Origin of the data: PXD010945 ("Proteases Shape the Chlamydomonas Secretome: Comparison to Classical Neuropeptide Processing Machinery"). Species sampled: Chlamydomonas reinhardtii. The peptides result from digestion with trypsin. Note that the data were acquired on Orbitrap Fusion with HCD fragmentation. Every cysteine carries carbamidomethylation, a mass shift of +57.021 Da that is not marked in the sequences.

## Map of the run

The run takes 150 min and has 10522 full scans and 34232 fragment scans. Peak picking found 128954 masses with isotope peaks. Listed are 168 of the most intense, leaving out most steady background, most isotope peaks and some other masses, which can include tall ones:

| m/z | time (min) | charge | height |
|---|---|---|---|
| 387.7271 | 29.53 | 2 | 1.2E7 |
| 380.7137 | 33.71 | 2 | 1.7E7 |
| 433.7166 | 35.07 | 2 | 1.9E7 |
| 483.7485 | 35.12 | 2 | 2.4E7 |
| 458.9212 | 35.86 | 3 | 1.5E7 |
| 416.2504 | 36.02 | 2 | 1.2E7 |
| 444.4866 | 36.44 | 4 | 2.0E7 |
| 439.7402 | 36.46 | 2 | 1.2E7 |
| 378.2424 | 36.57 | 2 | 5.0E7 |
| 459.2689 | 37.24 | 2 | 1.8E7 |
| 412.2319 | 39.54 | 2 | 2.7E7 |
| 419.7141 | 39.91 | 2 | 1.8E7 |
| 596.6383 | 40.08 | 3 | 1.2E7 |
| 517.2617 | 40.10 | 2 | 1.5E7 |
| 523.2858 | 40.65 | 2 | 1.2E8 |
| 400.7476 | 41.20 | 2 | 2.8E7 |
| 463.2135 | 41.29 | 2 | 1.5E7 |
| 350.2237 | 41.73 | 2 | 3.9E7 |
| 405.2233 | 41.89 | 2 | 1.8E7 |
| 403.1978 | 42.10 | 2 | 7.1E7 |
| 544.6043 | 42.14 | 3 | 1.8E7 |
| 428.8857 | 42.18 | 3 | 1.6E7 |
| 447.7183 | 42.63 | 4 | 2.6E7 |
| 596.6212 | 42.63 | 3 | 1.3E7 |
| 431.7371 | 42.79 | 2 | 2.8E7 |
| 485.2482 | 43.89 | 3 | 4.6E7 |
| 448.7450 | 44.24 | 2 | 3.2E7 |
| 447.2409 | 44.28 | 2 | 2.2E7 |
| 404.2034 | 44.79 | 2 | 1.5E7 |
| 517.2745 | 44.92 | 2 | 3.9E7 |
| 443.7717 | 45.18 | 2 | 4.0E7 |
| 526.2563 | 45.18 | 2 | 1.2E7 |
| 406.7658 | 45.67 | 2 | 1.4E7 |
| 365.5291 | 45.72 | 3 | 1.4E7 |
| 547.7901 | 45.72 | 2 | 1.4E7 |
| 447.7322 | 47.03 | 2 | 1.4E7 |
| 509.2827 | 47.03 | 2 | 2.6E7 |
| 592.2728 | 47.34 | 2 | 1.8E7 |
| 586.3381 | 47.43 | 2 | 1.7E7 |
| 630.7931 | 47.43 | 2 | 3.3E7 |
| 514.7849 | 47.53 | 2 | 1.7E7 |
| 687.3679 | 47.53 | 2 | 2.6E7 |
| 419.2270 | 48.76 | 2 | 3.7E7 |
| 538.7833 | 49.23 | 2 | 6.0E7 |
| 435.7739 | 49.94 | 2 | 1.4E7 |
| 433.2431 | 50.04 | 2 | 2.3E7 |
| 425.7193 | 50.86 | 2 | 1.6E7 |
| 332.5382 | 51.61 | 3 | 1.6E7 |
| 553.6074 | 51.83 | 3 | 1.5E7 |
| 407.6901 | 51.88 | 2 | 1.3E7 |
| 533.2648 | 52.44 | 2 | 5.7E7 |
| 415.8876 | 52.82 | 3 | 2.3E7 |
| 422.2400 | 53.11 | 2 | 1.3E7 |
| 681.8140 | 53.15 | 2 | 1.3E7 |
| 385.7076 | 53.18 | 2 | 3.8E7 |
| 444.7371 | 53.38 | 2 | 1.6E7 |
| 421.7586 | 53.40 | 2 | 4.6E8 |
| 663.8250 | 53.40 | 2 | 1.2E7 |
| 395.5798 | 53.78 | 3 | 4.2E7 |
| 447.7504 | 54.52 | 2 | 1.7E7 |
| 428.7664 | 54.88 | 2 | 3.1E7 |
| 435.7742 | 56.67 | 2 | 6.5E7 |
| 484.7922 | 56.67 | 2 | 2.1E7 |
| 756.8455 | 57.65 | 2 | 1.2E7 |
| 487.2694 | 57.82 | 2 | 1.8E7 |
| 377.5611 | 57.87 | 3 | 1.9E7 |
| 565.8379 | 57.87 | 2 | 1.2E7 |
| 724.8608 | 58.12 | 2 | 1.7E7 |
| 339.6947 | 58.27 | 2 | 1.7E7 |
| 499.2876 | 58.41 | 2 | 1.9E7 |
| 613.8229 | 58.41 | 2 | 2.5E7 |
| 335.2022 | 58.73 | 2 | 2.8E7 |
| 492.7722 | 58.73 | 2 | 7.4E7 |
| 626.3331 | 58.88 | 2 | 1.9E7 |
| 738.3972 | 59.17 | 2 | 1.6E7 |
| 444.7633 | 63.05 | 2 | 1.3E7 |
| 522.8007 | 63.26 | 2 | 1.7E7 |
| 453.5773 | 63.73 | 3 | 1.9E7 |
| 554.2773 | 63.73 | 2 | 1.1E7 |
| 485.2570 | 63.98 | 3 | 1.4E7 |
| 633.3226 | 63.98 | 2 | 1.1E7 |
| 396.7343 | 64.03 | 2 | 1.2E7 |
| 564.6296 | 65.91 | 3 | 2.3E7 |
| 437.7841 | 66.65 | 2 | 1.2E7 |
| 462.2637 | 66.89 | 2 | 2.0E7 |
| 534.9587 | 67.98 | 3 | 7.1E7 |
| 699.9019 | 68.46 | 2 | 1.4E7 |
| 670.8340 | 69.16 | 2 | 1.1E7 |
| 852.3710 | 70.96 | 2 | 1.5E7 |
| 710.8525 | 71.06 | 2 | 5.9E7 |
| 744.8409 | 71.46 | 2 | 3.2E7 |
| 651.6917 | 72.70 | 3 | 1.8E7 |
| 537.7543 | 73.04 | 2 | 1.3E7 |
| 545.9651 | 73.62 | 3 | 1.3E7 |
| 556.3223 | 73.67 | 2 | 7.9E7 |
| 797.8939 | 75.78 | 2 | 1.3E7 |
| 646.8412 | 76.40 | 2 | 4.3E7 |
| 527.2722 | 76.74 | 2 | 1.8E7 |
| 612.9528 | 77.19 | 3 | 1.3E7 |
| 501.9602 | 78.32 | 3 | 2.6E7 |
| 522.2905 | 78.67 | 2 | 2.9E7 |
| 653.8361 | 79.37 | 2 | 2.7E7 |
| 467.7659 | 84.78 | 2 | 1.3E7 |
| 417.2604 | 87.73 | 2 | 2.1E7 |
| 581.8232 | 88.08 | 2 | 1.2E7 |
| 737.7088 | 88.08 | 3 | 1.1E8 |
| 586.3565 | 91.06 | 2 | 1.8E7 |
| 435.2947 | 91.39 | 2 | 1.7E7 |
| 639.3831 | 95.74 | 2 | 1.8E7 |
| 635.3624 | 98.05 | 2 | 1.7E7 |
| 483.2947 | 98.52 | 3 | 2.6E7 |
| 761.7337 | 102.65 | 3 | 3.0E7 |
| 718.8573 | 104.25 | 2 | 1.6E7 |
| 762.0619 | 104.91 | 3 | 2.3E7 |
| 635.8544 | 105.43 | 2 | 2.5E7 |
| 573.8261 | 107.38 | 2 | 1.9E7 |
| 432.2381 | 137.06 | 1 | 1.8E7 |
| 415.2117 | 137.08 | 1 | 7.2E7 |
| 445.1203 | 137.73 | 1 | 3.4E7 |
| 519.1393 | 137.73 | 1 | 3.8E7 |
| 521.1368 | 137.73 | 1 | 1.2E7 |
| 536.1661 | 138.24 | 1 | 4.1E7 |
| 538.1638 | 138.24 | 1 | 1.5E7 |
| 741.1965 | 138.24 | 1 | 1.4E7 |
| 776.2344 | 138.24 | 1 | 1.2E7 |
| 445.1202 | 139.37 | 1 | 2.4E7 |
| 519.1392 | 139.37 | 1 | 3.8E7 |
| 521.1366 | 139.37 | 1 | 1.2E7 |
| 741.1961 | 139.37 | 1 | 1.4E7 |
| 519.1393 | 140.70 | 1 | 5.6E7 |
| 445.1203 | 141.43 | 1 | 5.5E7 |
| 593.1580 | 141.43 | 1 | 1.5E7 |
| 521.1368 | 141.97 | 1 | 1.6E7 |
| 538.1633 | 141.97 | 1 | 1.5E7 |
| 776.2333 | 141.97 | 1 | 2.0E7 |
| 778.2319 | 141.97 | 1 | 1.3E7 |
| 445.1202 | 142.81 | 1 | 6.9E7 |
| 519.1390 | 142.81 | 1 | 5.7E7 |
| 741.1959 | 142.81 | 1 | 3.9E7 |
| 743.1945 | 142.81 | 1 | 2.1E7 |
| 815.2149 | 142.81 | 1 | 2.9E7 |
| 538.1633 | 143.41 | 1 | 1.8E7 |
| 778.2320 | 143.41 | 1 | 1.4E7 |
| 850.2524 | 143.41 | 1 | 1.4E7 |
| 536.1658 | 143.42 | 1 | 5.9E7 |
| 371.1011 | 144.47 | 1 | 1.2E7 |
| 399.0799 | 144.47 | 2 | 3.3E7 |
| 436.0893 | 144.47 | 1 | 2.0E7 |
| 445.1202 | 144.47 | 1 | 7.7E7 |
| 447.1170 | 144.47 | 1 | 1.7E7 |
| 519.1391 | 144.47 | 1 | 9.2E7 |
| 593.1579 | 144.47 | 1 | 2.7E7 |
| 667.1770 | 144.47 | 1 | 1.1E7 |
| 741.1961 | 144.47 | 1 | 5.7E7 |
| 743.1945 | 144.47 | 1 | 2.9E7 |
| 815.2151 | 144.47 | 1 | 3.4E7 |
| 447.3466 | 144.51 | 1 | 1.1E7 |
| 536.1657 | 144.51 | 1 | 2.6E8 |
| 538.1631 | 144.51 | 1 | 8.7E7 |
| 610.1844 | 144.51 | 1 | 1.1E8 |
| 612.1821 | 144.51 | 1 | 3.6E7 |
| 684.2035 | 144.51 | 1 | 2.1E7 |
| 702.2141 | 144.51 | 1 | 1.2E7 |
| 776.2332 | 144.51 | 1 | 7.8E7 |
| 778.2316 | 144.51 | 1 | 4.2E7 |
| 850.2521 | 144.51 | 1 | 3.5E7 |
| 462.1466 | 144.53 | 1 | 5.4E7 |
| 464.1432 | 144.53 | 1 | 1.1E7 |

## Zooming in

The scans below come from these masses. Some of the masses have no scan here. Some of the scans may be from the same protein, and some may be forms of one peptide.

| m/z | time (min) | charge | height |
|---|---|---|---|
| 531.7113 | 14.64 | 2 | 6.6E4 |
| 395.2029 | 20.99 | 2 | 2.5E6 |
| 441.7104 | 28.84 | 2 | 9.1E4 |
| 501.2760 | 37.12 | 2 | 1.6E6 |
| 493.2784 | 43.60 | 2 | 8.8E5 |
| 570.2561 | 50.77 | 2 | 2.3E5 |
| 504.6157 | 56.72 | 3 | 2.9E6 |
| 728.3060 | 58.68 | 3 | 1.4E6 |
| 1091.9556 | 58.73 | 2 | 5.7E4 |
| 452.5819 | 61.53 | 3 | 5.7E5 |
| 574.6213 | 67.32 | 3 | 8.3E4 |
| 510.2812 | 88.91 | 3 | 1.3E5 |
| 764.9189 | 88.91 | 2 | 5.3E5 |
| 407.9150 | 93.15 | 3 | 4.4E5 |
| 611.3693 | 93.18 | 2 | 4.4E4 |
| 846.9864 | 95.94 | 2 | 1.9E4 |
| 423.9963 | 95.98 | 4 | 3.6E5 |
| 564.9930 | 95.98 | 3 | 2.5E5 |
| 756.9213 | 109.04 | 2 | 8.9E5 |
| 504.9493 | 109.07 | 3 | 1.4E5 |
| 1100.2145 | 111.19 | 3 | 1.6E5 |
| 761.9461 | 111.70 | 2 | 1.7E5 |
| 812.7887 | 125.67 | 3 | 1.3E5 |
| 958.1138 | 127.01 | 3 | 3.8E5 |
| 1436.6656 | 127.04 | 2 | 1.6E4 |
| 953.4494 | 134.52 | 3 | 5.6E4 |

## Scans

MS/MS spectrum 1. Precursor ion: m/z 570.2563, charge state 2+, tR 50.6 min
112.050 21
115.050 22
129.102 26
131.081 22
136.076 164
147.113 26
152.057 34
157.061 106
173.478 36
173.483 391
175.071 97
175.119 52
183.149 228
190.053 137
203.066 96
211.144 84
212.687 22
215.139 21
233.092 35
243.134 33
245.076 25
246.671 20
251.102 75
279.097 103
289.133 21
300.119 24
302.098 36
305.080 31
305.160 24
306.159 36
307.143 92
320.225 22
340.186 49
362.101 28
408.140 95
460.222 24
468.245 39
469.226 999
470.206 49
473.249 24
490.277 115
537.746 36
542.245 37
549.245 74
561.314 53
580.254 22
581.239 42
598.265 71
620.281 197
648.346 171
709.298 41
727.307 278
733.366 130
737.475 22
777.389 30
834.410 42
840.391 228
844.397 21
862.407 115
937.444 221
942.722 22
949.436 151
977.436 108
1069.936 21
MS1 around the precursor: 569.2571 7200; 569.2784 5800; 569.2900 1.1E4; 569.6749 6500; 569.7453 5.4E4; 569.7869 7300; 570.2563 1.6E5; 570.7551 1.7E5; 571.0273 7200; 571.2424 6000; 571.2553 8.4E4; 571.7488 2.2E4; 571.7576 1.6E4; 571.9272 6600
Peptide matches:
#1 SDPLEQYCK 99%
From: adenylate kinase (CHLRE_12g494850v5, A8JDN2)
Marked peaks: 147.11: y1, 307.14: y2, 470.21: y3, 598.27: y4, 727.31: y5, 840.39: y6, 937.44: y7, 469.23: y7^2+, 203.07: b2, 300.12: b3, 542.25: b5, 129.10: y1-H2O, 289.13: y2-H2O, 580.25: y4-H2O, 581.24: y4-NH3, 709.30: y5-H2O, 460.22: y7-H2O^2+, 175.07: a2, 183.15: internal PL-CO, 211.14: internal PL, 215.14: internal LE-CO, 243.13: internal LE, 340.19: internal PLE, 468.25: internal PLEQ, 136.08: Y immonium
Further peaks fit a co-eluting peptide: YDEIANEMR [z=2] - 175.12: y1, 279.10: b2, 306.16: y2, 408.14: b3, 549.25: y4, 620.28: y5, 733.37: y6, 862.41: y7, 977.44: y8

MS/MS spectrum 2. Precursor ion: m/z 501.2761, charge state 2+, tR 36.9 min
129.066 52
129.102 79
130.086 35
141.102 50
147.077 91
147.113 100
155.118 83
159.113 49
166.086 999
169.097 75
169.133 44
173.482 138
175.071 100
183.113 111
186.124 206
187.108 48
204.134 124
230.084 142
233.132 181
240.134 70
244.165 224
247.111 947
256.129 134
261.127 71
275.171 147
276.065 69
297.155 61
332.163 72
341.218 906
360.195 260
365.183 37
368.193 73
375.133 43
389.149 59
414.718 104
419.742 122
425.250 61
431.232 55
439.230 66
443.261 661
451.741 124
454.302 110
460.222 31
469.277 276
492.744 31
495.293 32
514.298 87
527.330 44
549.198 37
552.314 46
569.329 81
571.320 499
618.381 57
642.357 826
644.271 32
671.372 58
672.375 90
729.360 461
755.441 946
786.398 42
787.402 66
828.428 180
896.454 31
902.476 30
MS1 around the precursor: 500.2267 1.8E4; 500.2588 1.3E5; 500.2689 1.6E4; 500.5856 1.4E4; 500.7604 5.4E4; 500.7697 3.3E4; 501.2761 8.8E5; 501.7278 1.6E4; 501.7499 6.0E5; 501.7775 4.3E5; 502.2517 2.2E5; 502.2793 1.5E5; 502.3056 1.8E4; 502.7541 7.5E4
Peptide matches:
#1 VM(ox)IAGAPAAGK 99%
From: adenylate kinase (CHLRE_12g494850v5, A8JDN2)
Marked peaks: 147.11: y1, 204.13: y2, 275.17: y3, 443.26: y5, 514.30: y6, 571.32: y7, 642.36: y8, 755.44: y9, 902.48: y10, 451.74: y10^2+, 247.11: b2, 360.20: b3, 431.23: b4, 129.10: y1-H2O, 130.09: y1-NH3, 186.12: y2-H2O, 187.11: y2-NH3, 419.74: y10-CH4SO^2+, 183.11: b2-CH4SO, 495.29: b6-CH4SO, 469.28: p-CH4SO^2+, 129.07: internal AG, 141.10: internal AP-CO, 169.10: internal AP, 233.13: internal M(ox)I-CO, 240.13: internal APA, 261.13: internal M(ox)I, 297.16: internal AGAP, 332.16: internal M(ox)IA
Further peaks fit a co-eluting peptide: SSVCDIPPK [z=2] - 175.07: b2, 244.17: y2, 341.22: y3, 454.30: y4, 549.20: b5, 569.33: y5, 729.36: y6, 828.43: y7

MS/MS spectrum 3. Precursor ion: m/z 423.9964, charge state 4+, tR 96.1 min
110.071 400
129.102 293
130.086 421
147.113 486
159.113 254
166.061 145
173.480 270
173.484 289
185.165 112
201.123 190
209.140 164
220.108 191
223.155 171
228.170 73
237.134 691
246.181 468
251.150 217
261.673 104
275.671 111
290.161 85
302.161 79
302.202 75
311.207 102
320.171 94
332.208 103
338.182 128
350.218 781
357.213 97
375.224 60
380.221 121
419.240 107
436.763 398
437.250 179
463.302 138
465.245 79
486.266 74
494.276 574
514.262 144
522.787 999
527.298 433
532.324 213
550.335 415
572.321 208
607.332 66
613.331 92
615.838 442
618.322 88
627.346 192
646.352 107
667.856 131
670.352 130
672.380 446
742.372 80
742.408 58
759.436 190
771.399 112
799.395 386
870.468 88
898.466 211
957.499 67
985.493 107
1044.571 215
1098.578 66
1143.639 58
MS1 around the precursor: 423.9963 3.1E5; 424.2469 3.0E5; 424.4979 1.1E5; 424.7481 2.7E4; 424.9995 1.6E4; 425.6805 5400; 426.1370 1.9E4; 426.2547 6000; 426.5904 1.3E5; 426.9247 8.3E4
Peptide matches:
#1 LVHISVGDILRDEVK 99%
From: adenylate kinase (CHLRE_12g494850v5, A8JDN2)
Marked peaks: 147.11: y1, 246.18: y2, 375.22: y3, 646.35: y5, 759.44: y6, 380.22: y6^2+, 436.76: y7^2+, 494.28: y8^2+, 1044.57: y9, 522.79: y9^2+, 1143.64: y10, 572.32: y10^2+, 615.84: y11^2+, 672.38: y12^2+, 527.30: y14^3+, 350.22: b3, 463.30: b4, 550.34: b5, 275.67: b5^2+, 129.10: y1-H2O, 130.09: y1-NH3, 228.17: y2-H2O, 357.21: y3-H2O, 742.41: y6-NH3, 332.21: b3-H2O, 532.32: b5-H2O, 185.17: a2, 201.12: internal IS, 209.14: internal VH-CO, 223.16: internal HI-CO, 237.13: internal VH, 251.15: internal HI, 320.17: internal HIS-H2O, 338.18: internal HIS, 437.25: internal VHIS, 514.26: internal LRDE, 110.07: H immonium

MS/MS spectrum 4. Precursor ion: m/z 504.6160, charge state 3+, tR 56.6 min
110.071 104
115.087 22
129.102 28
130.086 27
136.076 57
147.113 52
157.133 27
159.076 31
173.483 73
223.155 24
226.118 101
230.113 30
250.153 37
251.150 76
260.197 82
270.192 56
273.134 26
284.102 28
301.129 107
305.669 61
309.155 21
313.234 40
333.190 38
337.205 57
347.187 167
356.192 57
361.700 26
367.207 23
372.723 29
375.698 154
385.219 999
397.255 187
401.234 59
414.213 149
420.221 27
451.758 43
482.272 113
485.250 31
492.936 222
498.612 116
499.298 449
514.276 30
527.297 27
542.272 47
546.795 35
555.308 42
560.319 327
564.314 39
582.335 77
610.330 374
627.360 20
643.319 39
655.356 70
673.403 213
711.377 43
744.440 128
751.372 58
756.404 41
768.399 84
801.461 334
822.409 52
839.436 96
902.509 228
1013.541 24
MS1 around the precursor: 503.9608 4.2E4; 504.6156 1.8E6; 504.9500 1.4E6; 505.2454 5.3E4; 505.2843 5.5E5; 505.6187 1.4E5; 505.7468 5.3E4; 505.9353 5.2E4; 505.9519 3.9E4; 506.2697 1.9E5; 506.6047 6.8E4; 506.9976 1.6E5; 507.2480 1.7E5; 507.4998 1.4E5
Peptide matches:
#1 RLDPQTGAIYHLK 99%
From: adenylate kinase (CHLRE_12g494850v5, A8JDN2)
Marked peaks: 147.11: y1, 260.20: y2, 397.26: y3, 560.32: y4, 673.40: y5, 337.21: y5^2+, 744.44: y6, 372.72: y6^2+, 801.46: y7, 401.23: y7^2+, 902.51: y8, 451.76: y8^2+, 564.31: y10^2+, 270.19: b2, 385.22: b3, 482.27: b4, 610.33: b5, 305.67: b5^2+, 711.38: b6, 356.19: b6^2+, 768.40: b7, 839.44: b8, 420.22: b8^2+, 129.10: y1-H2O, 130.09: y1-NH3, 1013.54: y9-NH3, 555.31: y10-H2O^2+, 367.21: b3-H2O, 347.19: b6-H2O^2+, 751.37: b7-NH3, 375.70: b7-H2O^2+, 822.41: b8-NH3, 582.34: a5, 498.61: p-H2O^3+, 159.08: internal TG, 223.16: internal HL-CO, 226.12: internal PQ, 230.11: internal QT, 251.15: internal HL, 273.13: internal YH-CO, 301.13: internal YH, 414.21: internal IYH, 485.25: internal AIYH, 527.30: internal IYHL, 110.07: H immonium, 136.08: Y immonium

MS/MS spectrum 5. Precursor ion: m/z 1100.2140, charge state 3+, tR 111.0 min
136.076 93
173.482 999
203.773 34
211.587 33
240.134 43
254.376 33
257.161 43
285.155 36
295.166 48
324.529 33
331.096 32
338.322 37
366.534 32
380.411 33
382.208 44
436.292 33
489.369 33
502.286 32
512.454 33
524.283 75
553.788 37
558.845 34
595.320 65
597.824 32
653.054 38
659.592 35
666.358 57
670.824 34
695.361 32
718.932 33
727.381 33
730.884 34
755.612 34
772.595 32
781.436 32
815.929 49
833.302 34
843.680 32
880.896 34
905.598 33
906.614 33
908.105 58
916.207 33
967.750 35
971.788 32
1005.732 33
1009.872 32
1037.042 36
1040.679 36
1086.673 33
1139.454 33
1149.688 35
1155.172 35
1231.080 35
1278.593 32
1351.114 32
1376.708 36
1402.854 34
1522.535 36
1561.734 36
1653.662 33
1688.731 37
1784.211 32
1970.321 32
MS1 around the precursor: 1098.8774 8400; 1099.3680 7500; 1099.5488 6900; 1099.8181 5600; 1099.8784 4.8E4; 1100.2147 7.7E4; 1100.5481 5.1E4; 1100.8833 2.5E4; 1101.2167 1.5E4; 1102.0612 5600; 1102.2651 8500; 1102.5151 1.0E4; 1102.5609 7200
Peptide matches: no peptide assigned
A peptide near this m/z would explain some peaks: AAAAPAAAAPAASASPAAAVAAAAADDKTAGDDLSAYL [z=3] - 285.16: b4, 295.17: y2, 382.21: b5, 524.28: b7, 595.32: b8, 666.36: b9

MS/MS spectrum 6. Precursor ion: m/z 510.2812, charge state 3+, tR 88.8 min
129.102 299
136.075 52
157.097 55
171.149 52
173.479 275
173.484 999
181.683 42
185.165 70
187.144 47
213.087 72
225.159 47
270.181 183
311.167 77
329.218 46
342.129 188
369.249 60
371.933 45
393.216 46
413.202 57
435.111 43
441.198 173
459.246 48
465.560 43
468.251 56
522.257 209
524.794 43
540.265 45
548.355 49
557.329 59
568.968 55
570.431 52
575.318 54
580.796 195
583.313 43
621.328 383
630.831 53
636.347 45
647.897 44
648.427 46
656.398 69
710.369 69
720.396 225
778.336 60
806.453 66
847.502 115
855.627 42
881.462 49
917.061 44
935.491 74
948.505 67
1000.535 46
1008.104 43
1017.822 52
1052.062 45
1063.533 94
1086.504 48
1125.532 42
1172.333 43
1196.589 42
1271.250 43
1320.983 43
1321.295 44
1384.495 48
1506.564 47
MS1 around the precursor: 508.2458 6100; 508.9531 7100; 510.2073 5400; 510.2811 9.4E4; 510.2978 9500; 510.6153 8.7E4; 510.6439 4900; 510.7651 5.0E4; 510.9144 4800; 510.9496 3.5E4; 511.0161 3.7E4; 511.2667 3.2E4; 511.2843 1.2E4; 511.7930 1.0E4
Peptide matches:
#1 GVLVPDEVVVEM(ox)VK 99%
From: adenylate kinase (CHLRE_12g494850v5, A8JDN2)
Marked peaks: 393.22: y3, 522.26: y4, 621.33: y5, 311.17: y5^2+, 720.40: y6, 948.51: y8, 1063.53: y9, 580.80: y10^2+, 157.10: b2, 270.18: b3, 369.25: b4, 710.37: b7, 329.22: y3-CH4SO, 557.33: y5-CH4SO, 656.40: y6-CH4SO, 129.10: a2, 342.13: internal PDE, 441.20: internal VPDE, 540.27: internal PDEVV
Further peaks fit a co-eluting peptide: NENKEYLTIEGLDAFRK [z=4] - 636.35: y5, 778.34: b6, 806.45: y7, 935.49: y8

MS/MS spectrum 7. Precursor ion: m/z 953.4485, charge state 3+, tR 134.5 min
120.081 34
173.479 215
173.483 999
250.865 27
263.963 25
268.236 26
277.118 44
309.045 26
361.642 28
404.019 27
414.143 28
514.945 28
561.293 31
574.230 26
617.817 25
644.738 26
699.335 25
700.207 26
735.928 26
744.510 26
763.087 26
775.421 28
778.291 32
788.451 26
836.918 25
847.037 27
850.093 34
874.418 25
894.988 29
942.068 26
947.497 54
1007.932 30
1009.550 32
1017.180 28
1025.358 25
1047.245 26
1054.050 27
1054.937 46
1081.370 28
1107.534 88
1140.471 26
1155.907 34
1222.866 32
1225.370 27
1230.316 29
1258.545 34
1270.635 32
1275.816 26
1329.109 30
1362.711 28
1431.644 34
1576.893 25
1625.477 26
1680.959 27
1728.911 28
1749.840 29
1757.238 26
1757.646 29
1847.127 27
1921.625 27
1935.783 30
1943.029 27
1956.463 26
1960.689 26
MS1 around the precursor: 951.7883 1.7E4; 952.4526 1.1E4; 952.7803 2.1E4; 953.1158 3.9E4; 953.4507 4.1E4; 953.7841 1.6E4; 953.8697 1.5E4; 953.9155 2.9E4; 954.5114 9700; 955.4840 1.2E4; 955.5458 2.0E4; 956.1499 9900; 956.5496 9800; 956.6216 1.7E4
Peptide matches:
#1 VDIDGTQSMQDVFEAICTALDETVAK selected as M+2 60%
From: adenylate kinase (CHLRE_12g494850v5, A8JDN2), if the peptide is right
Marked peaks: 775.42: y7, 947.50: y9, 1107.53: y10, 120.08: F immonium

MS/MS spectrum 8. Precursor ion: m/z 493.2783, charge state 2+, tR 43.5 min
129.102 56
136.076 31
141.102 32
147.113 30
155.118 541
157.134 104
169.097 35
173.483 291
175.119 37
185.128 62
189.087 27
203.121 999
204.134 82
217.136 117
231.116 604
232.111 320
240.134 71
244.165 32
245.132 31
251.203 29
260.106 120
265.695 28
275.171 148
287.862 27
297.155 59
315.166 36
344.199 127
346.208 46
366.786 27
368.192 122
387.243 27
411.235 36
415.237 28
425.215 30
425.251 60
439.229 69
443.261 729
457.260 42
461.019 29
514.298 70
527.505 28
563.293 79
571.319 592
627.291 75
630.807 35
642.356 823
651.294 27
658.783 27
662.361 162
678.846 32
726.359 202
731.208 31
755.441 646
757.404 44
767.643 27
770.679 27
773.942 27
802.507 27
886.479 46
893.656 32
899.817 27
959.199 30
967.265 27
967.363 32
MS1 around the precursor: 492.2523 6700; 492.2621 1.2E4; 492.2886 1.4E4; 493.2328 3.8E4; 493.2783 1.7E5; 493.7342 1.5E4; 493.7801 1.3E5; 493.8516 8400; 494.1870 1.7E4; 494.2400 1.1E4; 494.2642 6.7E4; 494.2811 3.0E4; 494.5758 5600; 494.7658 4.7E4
Against scan 2, this peptide measures about 16.00 Da lighter. The peaks in common include that scan's y1, y2, y3, y5, y6, y7, y8 and y9. Moved by the same mass: scan 2's b2 to 231.12, b3 to 344.20, b4 to 415.24, y10 to 886.48.
Peptide matches:
#1 VMIAGAPAAGK 99%
From: adenylate kinase (CHLRE_12g494850v5, A8JDN2)
Marked peaks: 147.11: y1, 204.13: y2, 275.17: y3, 346.21: y4, 443.26: y5, 514.30: y6, 571.32: y7, 642.36: y8, 755.44: y9, 886.48: y10, 231.12: b2, 344.20: b3, 415.24: b4, 129.10: y1-H2O, 203.12: a2, 387.24: a4, 141.10: internal AP-CO, 157.13: internal IA-CO, 169.10: internal AP, 185.13: internal IA, 217.14: internal MI-CO, 240.13: internal APA, 245.13: internal MI, 297.16: internal AGAP

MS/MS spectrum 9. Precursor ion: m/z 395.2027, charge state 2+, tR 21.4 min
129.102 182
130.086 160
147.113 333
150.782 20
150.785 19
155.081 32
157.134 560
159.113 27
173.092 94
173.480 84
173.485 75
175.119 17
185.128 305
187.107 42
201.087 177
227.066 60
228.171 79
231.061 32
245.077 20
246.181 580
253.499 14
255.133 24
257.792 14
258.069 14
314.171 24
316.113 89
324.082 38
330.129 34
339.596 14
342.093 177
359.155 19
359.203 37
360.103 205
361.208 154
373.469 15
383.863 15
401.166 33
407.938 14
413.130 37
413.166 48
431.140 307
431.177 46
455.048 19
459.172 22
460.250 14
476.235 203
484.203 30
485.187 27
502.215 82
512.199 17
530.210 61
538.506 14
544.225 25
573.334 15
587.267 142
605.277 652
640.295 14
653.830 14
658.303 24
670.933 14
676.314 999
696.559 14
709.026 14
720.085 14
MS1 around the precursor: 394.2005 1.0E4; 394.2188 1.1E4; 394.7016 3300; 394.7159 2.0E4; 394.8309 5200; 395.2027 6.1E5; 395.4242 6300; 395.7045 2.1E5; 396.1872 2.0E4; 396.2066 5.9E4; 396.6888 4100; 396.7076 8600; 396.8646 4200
Peptide matches:
#1 LAEDDVK 99%
From: adenylate kinase (CHLRE_12g494850v5, A8JDN2)
Marked peaks: 147.11: y1, 246.18: y2, 361.21: y3, 476.24: y4, 605.28: y5, 676.31: y6, 185.13: b2, 314.17: b3, 544.23: b5, 129.10: y1-H2O, 130.09: y1-NH3, 228.17: y2-H2O, 587.27: y5-H2O, 658.30: y6-H2O, 157.13: a2, 173.09: internal AE-CO, 201.09: internal AE, 227.07: internal ED-H2O, 231.06: internal DD, 245.08: internal ED, 316.11: internal AED, 330.13: internal DDV, 342.09: internal EDD-H2O, 360.10: internal EDD, 431.14: internal AEDD, 459.17: internal EDDV

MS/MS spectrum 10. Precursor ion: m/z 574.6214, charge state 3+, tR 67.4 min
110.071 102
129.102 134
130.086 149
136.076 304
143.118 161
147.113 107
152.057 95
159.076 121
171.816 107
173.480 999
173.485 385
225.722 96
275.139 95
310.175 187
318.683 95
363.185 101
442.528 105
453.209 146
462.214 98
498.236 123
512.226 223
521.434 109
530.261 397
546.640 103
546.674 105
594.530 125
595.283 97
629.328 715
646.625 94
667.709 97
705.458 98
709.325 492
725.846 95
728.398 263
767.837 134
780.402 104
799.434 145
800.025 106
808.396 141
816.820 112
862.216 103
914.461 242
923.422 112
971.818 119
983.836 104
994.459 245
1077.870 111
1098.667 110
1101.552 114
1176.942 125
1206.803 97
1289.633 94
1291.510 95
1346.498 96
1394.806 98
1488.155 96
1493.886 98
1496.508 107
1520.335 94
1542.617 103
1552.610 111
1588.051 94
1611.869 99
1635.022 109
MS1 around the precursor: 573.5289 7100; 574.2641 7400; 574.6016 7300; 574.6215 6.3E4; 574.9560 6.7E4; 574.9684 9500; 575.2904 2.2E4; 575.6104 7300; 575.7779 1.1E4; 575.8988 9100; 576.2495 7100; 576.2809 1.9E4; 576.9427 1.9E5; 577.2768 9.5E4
Peptide matches:
#1 VATHN(deam)ANVDAVVGYYK 85%
#2 VATHNAN(deam)VDAVVGYYK 5%
Localization is not certain.
From: adenylate kinase (CHLRE_12g494850v5, A8JDN2)
Marked peaks (best match): 147.11: y1, 310.18: y2, 530.26: y4, 629.33: y5, 728.40: y6, 799.43: y7, 914.46: y8, 725.85: y13^2+, 595.28: b6, 709.33: b7, 808.40: b8, 923.42: b9, 462.21: b9^2+, 994.46: b10, 129.10: y1-H2O, 130.09: y1-NH3, 453.21: b9-H2O^2+, 143.12: a2, 780.40: a8, 110.07: H immonium, 136.08: Y immonium

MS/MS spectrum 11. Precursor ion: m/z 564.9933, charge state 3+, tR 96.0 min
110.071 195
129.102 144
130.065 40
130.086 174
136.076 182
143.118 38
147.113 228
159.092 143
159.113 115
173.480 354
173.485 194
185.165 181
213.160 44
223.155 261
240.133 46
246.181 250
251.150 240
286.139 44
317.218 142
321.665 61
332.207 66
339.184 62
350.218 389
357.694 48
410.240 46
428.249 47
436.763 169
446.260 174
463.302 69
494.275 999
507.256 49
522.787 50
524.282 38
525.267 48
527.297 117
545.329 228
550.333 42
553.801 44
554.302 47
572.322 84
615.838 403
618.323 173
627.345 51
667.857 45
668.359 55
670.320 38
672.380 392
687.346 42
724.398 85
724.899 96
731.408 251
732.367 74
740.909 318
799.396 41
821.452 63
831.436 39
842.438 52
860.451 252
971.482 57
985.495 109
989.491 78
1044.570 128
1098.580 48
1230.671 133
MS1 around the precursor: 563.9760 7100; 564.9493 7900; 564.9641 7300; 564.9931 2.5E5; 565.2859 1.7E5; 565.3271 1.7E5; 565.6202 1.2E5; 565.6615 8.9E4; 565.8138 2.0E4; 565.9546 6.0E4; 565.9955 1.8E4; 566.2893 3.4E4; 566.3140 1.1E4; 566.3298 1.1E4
The same neutral mass as scan 3, at another charge and at about the same time. Shared peaks include that scan's y7^2+, y8^2+, y9, y9^2+, y10^2+, y11^2+, y12^2+ and y14^3+.
Peptide matches:
#1 LVHISVGDILRDEVK 99%
From: adenylate kinase (CHLRE_12g494850v5, A8JDN2)
Marked peaks: 147.11: y1, 246.18: y2, 436.76: y7^2+, 494.28: y8^2+, 1044.57: y9, 522.79: y9^2+, 572.32: y10^2+, 1230.67: y11, 615.84: y11^2+, 672.38: y12^2+, 740.91: y13^2+, 527.30: y14^3+, 213.16: b2, 350.22: b3, 463.30: b4, 550.33: b5, 821.45: b8, 724.40: b13^2+, 129.10: y1-H2O, 130.09: y1-NH3, 428.25: y7-NH3^2+, 332.21: b3-H2O, 185.17: a2, 223.16: internal HI-CO, 251.15: internal HI, 286.14: internal GDI, 110.07: H immonium, 724.90: b13^2+ 13C
Further peaks fit a co-eluting peptide: EKGLNYEEWVEGLK [z=3] - 317.22: y3, 446.26: y4, 545.33: y5, 731.41: y6, 860.45: y7, 989.49: y8

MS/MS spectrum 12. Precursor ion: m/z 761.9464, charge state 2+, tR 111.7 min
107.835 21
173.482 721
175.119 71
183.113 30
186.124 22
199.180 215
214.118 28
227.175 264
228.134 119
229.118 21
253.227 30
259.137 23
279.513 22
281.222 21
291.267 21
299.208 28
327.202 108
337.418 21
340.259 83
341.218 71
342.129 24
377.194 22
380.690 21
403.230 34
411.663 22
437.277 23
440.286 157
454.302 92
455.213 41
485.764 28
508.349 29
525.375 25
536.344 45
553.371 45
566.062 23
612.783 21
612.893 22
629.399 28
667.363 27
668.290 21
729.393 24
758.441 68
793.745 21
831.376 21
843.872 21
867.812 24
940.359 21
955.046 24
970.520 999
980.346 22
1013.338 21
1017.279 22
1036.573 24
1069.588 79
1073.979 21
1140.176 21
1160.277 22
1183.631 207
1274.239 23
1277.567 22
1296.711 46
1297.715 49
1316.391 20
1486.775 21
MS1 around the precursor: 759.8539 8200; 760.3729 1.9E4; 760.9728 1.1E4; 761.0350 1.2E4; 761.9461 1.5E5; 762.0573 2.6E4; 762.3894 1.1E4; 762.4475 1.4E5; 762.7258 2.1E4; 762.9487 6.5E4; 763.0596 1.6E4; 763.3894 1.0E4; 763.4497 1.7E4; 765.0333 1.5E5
Peptide matches:
#1 LLINVPDELLVER 99%
From: adenylate kinase (CHLRE_12g494850v5, A8JDN2)
Marked peaks: 175.12: y1, 403.23: y3, 629.40: y5, 758.44: y6, 970.52: y8, 485.76: y8^2+, 1069.59: y9, 1183.63: y10, 1296.71: y11, 227.18: b2, 340.26: b3, 454.30: b4, 553.37: b5, 437.28: b4-NH3, 536.34: b5-NH3, 199.18: a2, 525.38: a5, 186.12: internal NV-CO, 214.12: internal NV, 228.13: internal IN, 229.12: internal VE, 327.20: internal INV, 341.22: internal LIN, 342.13: internal PDE, 440.29: internal LINV, 455.21: internal PDEL, 667.36: internal PDELLV, 1297.72: y11 13C

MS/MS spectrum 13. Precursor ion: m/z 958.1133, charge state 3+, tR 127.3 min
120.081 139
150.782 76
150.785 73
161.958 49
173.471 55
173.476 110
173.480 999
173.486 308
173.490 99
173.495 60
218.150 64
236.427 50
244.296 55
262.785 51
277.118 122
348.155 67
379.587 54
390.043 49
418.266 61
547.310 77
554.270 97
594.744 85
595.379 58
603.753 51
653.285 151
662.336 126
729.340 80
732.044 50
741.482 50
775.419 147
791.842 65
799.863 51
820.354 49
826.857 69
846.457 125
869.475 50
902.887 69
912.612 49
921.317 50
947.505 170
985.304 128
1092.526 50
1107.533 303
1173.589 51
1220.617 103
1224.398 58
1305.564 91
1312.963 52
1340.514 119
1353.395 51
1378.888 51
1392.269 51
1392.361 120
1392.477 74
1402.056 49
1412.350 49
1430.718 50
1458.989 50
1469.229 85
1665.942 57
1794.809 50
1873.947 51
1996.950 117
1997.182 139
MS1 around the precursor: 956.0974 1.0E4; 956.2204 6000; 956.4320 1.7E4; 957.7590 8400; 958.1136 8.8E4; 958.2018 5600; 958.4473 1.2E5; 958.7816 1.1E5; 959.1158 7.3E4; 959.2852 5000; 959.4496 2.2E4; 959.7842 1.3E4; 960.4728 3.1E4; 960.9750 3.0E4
Peptide matches:
#1 VDIDGTQSM(ox)QDVFEAICTALDETVAK 90%
From: adenylate kinase (CHLRE_12g494850v5, A8JDN2)
Marked peaks: 218.15: y2, 418.27: y4, 547.31: y5, 662.34: y6, 775.42: y7, 846.46: y8, 947.51: y9, 1107.53: y10, 554.27: y10^2+, 1220.62: y11, 729.34: b7, 1305.56: b12, 348.16: internal FEA, 120.08: F immonium

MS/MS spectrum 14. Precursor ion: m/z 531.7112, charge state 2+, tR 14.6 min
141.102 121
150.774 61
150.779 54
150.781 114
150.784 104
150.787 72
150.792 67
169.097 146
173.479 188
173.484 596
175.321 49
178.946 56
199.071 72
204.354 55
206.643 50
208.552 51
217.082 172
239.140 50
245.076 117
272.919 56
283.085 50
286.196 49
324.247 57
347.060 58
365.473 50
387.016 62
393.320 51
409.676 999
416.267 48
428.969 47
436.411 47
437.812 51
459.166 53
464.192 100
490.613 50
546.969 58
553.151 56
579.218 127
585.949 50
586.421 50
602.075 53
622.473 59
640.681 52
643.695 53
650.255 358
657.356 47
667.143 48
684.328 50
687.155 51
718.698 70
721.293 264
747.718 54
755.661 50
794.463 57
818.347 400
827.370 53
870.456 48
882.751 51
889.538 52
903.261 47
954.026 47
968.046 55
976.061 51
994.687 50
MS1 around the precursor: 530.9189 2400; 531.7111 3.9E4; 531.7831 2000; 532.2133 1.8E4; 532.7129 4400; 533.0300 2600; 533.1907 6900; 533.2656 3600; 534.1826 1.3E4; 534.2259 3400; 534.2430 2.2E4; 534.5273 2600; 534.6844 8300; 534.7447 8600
Peptide matches:
#1 DEPAADECR 99%
From: adenylate kinase (CHLRE_12g494850v5, A8JDN2)
Marked peaks: 464.19: y3, 579.22: y4, 650.26: y5, 721.29: y6, 818.35: y7, 409.68: y7^2+, 245.08: b2, 217.08: a2

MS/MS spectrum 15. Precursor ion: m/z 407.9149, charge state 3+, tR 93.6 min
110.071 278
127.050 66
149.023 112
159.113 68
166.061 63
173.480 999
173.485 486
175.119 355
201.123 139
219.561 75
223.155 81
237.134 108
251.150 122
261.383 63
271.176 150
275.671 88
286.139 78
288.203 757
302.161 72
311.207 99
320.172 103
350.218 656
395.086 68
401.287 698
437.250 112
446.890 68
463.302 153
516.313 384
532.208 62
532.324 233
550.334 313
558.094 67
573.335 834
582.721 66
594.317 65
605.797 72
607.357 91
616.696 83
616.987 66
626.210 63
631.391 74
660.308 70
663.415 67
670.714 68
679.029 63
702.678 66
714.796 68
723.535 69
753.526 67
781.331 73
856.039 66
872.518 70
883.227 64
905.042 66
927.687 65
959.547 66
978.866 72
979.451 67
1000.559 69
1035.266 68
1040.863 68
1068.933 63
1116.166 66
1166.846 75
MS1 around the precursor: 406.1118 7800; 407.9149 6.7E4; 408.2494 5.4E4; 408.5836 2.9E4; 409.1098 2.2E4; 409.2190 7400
Against scan 3, the neutral mass is about 471.23 Da lighter. Recurring here: scan 3's b3, b4, b5 and b5^2+. Shifted by that mass: that scan's y5 to 175.12 (y1 here), y6 to 288.20 (y2 here), y9 to 573.34 (y5 here).
Peptide matches:
#1 LVHISVGDILR 98%
From: adenylate kinase (CHLRE_12g494850v5, A8JDN2)
Marked peaks: 175.12: y1, 288.20: y2, 401.29: y3, 516.31: y4, 573.34: y5, 872.52: y8, 350.22: b3, 463.30: b4, 550.33: b5, 275.67: b5^2+, 271.18: y2-NH3, 532.32: b5-H2O, 631.39: b6-H2O, 201.12: internal IS, 223.16: internal HI-CO, 237.13: internal VH, 251.15: internal HI, 286.14: internal GDI, 437.25: internal VHIS, 110.07: H immonium

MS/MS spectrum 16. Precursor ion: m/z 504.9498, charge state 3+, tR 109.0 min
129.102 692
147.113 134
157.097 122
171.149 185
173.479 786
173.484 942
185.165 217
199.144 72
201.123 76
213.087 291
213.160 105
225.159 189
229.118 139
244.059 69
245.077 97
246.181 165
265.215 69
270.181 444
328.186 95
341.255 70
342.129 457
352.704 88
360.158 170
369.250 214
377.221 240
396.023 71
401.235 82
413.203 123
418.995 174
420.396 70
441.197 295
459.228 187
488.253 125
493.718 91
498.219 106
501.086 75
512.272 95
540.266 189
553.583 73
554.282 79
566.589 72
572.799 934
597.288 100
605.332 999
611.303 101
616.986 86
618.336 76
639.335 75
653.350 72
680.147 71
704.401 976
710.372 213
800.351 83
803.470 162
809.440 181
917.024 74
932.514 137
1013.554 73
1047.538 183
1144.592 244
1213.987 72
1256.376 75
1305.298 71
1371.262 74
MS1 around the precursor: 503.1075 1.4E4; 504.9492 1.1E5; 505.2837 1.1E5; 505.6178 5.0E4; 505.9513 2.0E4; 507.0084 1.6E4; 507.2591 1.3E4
Against scan 6, this peptide measures about 15.99 Da lighter. Recurring here: that scan's b2, b3, b4 and b7. Moved by the same mass: that scan's y3 to 377.22, y5 to 605.33, y6 to 704.40, y8 to 932.51, y9 to 1047.54.
Peptide matches:
#1 GVLVPDEVVVEMVK 99%
From: adenylate kinase (CHLRE_12g494850v5, A8JDN2)
Marked peaks: 147.11: y1, 246.18: y2, 377.22: y3, 605.33: y5, 704.40: y6, 352.70: y6^2+, 803.47: y7, 932.51: y8, 1047.54: y9, 1144.59: y10, 572.80: y10^2+, 157.10: b2, 270.18: b3, 369.25: b4, 710.37: b7, 809.44: b8, 488.25: y4-H2O, 129.10: a2, 341.26: a4, 171.15: internal VV-CO, 185.17: internal VL-CO, 199.14: internal VV, 201.12: internal EV-CO, 213.09: internal PD, 213.16: internal VL, 229.12: internal EV, 245.08: internal DE, 328.19: internal EVV, 342.13: internal PDE, 360.16: internal VEM, 441.20: internal VPDE, 459.23: internal VVEM, 540.27: internal PDEVV, 639.34: internal PDEVVV

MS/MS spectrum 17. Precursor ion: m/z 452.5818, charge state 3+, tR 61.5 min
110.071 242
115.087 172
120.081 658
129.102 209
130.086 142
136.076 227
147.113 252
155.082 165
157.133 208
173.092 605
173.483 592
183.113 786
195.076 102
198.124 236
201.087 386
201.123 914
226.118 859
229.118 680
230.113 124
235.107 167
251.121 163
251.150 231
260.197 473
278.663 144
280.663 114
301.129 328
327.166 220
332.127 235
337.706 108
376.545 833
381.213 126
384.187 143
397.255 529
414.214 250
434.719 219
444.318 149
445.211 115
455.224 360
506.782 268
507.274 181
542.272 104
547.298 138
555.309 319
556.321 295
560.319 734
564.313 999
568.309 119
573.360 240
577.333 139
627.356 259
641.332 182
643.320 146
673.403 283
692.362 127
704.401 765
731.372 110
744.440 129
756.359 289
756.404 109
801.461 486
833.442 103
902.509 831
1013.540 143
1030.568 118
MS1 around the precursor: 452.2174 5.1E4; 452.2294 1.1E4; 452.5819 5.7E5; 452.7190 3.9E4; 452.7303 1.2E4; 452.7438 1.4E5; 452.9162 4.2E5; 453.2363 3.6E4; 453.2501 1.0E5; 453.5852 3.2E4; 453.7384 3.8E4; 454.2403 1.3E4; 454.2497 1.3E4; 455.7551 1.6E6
Compared with scan 4, this peptide measures about 156.10 Da lighter. Recurring here: scan 4's y2, y3, y4, y5, y6, y7, y8 and y10^2+. Moved by the same mass: scan 4's b3 to 229.12 (b2 here).
Peptide matches:
#1 LDPQTGAIYHLK 99%
From: adenylate kinase (CHLRE_12g494850v5, A8JDN2)
Marked peaks: 147.11: y1, 260.20: y2, 397.26: y3, 560.32: y4, 280.66: y4^2+, 673.40: y5, 744.44: y6, 801.46: y7, 902.51: y8, 1030.57: y9, 564.31: y10^2+, 376.55: y10^3+, 229.12: b2, 129.10: y1-H2O, 130.09: y1-NH3, 1013.54: y9-NH3, 506.78: y9-H2O^2+, 507.27: y9-NH3^2+, 555.31: y10-H2O^2+, 201.12: a2, 198.12: internal PQ-CO, 226.12: internal PQ, 230.11: internal QT, 251.15: internal HL, 301.13: internal YH, 327.17: internal PQT, 384.19: internal PQTG, 414.21: internal IYH, 455.22: internal PQTGA, 568.31: internal PQTGAI, 110.07: H immonium, 136.08: Y immonium

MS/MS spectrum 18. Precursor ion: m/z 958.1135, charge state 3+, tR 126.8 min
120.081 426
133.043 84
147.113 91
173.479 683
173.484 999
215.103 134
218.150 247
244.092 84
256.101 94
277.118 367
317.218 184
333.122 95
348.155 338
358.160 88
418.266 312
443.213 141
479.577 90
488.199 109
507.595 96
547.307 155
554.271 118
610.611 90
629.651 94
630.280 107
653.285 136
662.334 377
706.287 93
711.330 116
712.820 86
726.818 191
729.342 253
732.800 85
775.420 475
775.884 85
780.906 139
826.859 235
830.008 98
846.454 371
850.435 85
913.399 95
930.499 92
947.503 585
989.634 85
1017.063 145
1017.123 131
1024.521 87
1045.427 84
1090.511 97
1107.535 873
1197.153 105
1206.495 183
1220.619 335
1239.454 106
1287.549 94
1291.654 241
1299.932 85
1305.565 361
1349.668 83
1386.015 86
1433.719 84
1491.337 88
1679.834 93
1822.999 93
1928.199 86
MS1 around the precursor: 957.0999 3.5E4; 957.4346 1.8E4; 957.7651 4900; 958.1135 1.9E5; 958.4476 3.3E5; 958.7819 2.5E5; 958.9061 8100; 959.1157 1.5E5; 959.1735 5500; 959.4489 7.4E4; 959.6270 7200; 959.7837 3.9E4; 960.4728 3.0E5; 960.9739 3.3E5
The same precursor as scan 13. Recurring here: that scan's y5, y6, y7, y8, y9, y10, y10^2+ and y11.
Peptide matches:
#1 VDIDGTQSM(ox)QDVFEAICTALDETVAK 99%
From: adenylate kinase (CHLRE_12g494850v5, A8JDN2)
Marked peaks: 147.11: y1, 218.15: y2, 317.22: y3, 418.27: y4, 547.31: y5, 662.33: y6, 775.42: y7, 846.45: y8, 947.50: y9, 1107.54: y10, 554.27: y10^2+, 1220.62: y11, 1291.65: y12, 215.10: b2, 443.21: b4, 729.34: b7, 1206.50: b11, 1305.57: b12, 1090.51: y10-NH3, 711.33: b7-H2O, 1287.55: b12-H2O, 244.09: internal QD, 277.12: internal FE, 333.12: internal CTA, 348.16: internal FEA, 358.16: internal LDE, 120.08: F immonium, 133.04: C(cam) immonium

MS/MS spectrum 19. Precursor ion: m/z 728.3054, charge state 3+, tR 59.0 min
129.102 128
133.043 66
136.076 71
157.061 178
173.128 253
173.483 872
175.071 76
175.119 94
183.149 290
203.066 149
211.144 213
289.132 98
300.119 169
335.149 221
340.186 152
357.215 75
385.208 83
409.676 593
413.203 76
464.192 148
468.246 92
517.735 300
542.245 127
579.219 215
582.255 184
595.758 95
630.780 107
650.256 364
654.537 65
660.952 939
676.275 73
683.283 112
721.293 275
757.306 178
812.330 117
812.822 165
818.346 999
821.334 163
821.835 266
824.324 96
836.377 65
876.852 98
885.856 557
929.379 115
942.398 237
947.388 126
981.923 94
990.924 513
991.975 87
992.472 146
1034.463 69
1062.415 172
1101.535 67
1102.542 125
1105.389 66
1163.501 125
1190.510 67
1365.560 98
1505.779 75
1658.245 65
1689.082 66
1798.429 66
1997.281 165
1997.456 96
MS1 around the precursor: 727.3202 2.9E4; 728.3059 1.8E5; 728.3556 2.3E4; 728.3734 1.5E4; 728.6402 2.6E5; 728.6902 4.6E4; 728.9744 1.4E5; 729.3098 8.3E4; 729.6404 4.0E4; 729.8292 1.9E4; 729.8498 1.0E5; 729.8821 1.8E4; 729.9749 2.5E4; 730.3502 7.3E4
Relative to scan 1, this peptide measures about 1043.40 Da heavier. Shared peaks include scan 1's b2, b3 and b5. Shifted by that mass, divided by the ion's charge: that scan's y1 to 1190.51 (y10 here), y7^2+ to 990.92 (y16^2+ here).
Peptide matches:
#1 SDPLEQYCKDEPAADECR 99%
From: adenylate kinase (CHLRE_12g494850v5, A8JDN2)
Marked peaks: 175.12: y1, 335.15: y2, 464.19: y3, 579.22: y4, 650.26: y5, 721.29: y6, 818.35: y7, 409.68: y7^2+, 947.39: y8, 1062.42: y9, 1190.51: y10, 595.76: y10^2+, 757.31: y12^2+, 821.33: y13^2+, 885.86: y14^2+, 942.40: y15^2+, 990.92: y16^2+, 660.95: y16^3+, 203.07: b2, 300.12: b3, 413.20: b4, 542.25: b5, 1365.56: b11, 683.28: b11^2+, 929.38: y8-H2O, 812.33: y13-H2O^2+, 812.82: y13-NH3^2+, 876.85: y14-H2O^2+, 981.92: y16-H2O^2+, 175.07: a2, 385.21: a4, 183.15: internal PL-CO, 211.14: internal PL, 289.13: internal CK, 340.19: internal PLE, 468.25: internal PLEQ, 133.04: C(cam) immonium, 136.08: Y immonium, 821.84: y13^2+ 13C

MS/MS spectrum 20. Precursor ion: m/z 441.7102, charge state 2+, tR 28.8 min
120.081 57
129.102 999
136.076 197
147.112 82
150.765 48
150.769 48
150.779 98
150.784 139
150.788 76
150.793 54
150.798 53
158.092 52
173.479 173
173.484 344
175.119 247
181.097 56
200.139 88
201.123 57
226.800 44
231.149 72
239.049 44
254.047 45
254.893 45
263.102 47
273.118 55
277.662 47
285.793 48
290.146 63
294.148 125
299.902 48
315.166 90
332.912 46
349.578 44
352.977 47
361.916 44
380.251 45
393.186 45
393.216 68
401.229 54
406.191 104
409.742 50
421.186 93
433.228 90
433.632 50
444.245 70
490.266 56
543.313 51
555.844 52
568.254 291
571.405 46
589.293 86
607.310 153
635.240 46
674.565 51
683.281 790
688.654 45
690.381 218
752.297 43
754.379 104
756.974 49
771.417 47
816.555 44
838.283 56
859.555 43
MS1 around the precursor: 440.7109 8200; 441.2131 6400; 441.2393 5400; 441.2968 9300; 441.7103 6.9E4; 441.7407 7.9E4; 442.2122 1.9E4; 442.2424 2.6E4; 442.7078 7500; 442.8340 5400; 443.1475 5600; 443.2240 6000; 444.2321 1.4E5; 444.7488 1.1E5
Peptide matches:
#1 AKDFMDR 99%
From: adenylate kinase (CHLRE_12g494850v5, A8JDN2)
Marked peaks: 175.12: y1, 290.15: y2, 421.19: y3, 568.25: y4, 683.28: y5, 406.19: y6^2+, 200.14: b2, 315.17: b3, 158.09: y1-NH3, 273.12: y2-NH3, 120.08: F immonium
Further peaks fit a co-eluting peptide: KFVDVM(ox)K [z=2] - 147.11: y1, 294.15: y2, 393.22: y3, 490.27: b4, 607.31: y5, 754.38: y6

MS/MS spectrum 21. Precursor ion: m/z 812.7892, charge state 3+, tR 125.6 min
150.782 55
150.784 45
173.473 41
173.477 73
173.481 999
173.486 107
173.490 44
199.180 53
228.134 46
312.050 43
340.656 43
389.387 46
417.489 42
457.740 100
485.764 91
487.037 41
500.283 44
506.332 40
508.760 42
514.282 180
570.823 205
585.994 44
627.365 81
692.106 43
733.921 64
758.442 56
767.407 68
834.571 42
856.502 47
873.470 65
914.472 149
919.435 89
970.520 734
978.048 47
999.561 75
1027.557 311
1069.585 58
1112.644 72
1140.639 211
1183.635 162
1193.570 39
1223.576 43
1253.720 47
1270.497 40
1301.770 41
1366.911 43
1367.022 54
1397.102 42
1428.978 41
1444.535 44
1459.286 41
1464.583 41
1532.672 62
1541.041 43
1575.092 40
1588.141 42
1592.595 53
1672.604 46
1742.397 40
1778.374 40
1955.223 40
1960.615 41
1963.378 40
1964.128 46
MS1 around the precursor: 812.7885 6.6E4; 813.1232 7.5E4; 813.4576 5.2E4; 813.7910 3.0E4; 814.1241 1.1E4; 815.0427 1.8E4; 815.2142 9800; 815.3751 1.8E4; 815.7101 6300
Compared with scan 12, the neutral mass is about 913.47 Da heavier. The peaks in common include scan 12's y6, y8, y8^2+, y9 and y10. Shifted by that mass: scan 12's b2 to 1140.64 (b10 here), b3 to 1253.72 (b11 here).
Peptide matches:
#1 EGIRPDVFLLINVPDELLVER 90%
From: adenylate kinase (CHLRE_12g494850v5, A8JDN2)
Marked peaks: 758.44: y6, 873.47: y7, 970.52: y8, 485.76: y8^2+, 1069.59: y9, 1183.64: y10, 767.41: b7, 914.47: b8, 457.74: b8^2+, 1027.56: b9, 514.28: b9^2+, 1140.64: b10, 570.82: b10^2+, 1253.72: b11, 627.37: b11^2+, 733.92: b13^2+, 999.56: a9, 1112.64: a10, 228.13: internal IN

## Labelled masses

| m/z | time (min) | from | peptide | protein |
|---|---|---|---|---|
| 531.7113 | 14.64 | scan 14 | DEPAADECR | adenylate kinase (A8JDN2) |
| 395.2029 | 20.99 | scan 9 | LAEDDVK | adenylate kinase (A8JDN2) |
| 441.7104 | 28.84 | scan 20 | AKDFMDR | adenylate kinase (A8JDN2) |
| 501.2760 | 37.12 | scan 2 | VM(ox)IAGAPAAGK | adenylate kinase (A8JDN2) |
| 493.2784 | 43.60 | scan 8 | VMIAGAPAAGK | adenylate kinase (A8JDN2) |
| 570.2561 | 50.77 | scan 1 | SDPLEQYCK | adenylate kinase (A8JDN2) |
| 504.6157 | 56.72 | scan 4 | RLDPQTGAIYHLK | adenylate kinase (A8JDN2) |
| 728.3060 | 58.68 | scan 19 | SDPLEQYCKDEPAADECR | adenylate kinase (A8JDN2) |
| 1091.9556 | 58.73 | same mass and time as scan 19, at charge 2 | SDPLEQYCKDEPAADECR | adenylate kinase (A8JDN2) |
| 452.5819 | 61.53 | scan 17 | LDPQTGAIYHLK | adenylate kinase (A8JDN2) |
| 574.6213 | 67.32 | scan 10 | VATHN(deam)ANVDAVVGYYK (site uncertain) | adenylate kinase (A8JDN2) |
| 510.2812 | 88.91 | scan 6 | GVLVPDEVVVEM(ox)VK | adenylate kinase (A8JDN2) |
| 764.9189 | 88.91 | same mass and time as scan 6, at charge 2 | GVLVPDEVVVEM(ox)VK | adenylate kinase (A8JDN2) |
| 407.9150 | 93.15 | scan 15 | LVHISVGDILR | adenylate kinase (A8JDN2) |
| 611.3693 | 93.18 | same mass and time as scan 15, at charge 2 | LVHISVGDILR | adenylate kinase (A8JDN2) |
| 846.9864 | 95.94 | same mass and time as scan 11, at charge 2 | LVHISVGDILRDEVK | adenylate kinase (A8JDN2) |
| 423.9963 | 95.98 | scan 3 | LVHISVGDILRDEVK | adenylate kinase (A8JDN2) |
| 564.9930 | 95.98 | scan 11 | LVHISVGDILRDEVK | adenylate kinase (A8JDN2) |
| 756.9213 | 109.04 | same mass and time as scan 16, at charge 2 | GVLVPDEVVVEMVK | adenylate kinase (A8JDN2) |
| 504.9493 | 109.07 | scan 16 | GVLVPDEVVVEMVK | adenylate kinase (A8JDN2) |
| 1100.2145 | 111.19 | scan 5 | unknown | - |
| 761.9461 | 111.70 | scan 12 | LLINVPDELLVER | adenylate kinase (A8JDN2) |
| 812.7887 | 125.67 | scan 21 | EGIRPDVFLLINVPDELLVER | adenylate kinase (A8JDN2) |
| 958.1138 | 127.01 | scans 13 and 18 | VDIDGTQSM(ox)QDVFEAICTALDETVAK | adenylate kinase (A8JDN2) |
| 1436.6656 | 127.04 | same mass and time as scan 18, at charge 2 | VDIDGTQSM(ox)QDVFEAICTALDETVAK | adenylate kinase (A8JDN2) |
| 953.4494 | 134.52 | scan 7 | VDIDGTQSMQDVFEAICTALDETVAK selected as M+2 (uncertain) | adenylate kinase (A8JDN2), if the peptide is right |

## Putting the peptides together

- Scans 1, 2, 3, 4, 6, 8, 9, 10, 11, 12, 13, 14, 15, 16, 17, 18, 19, 20 and 21: 15 peptides of adenylate kinase (CHLRE_12g494850v5, A8JDN2). These scans cover residues 37-47, 60-74, 83-103, 106-112, 134-154, 159-171, 198-213 and 217-260 of its 264 residues. Scan 7 may belong here too.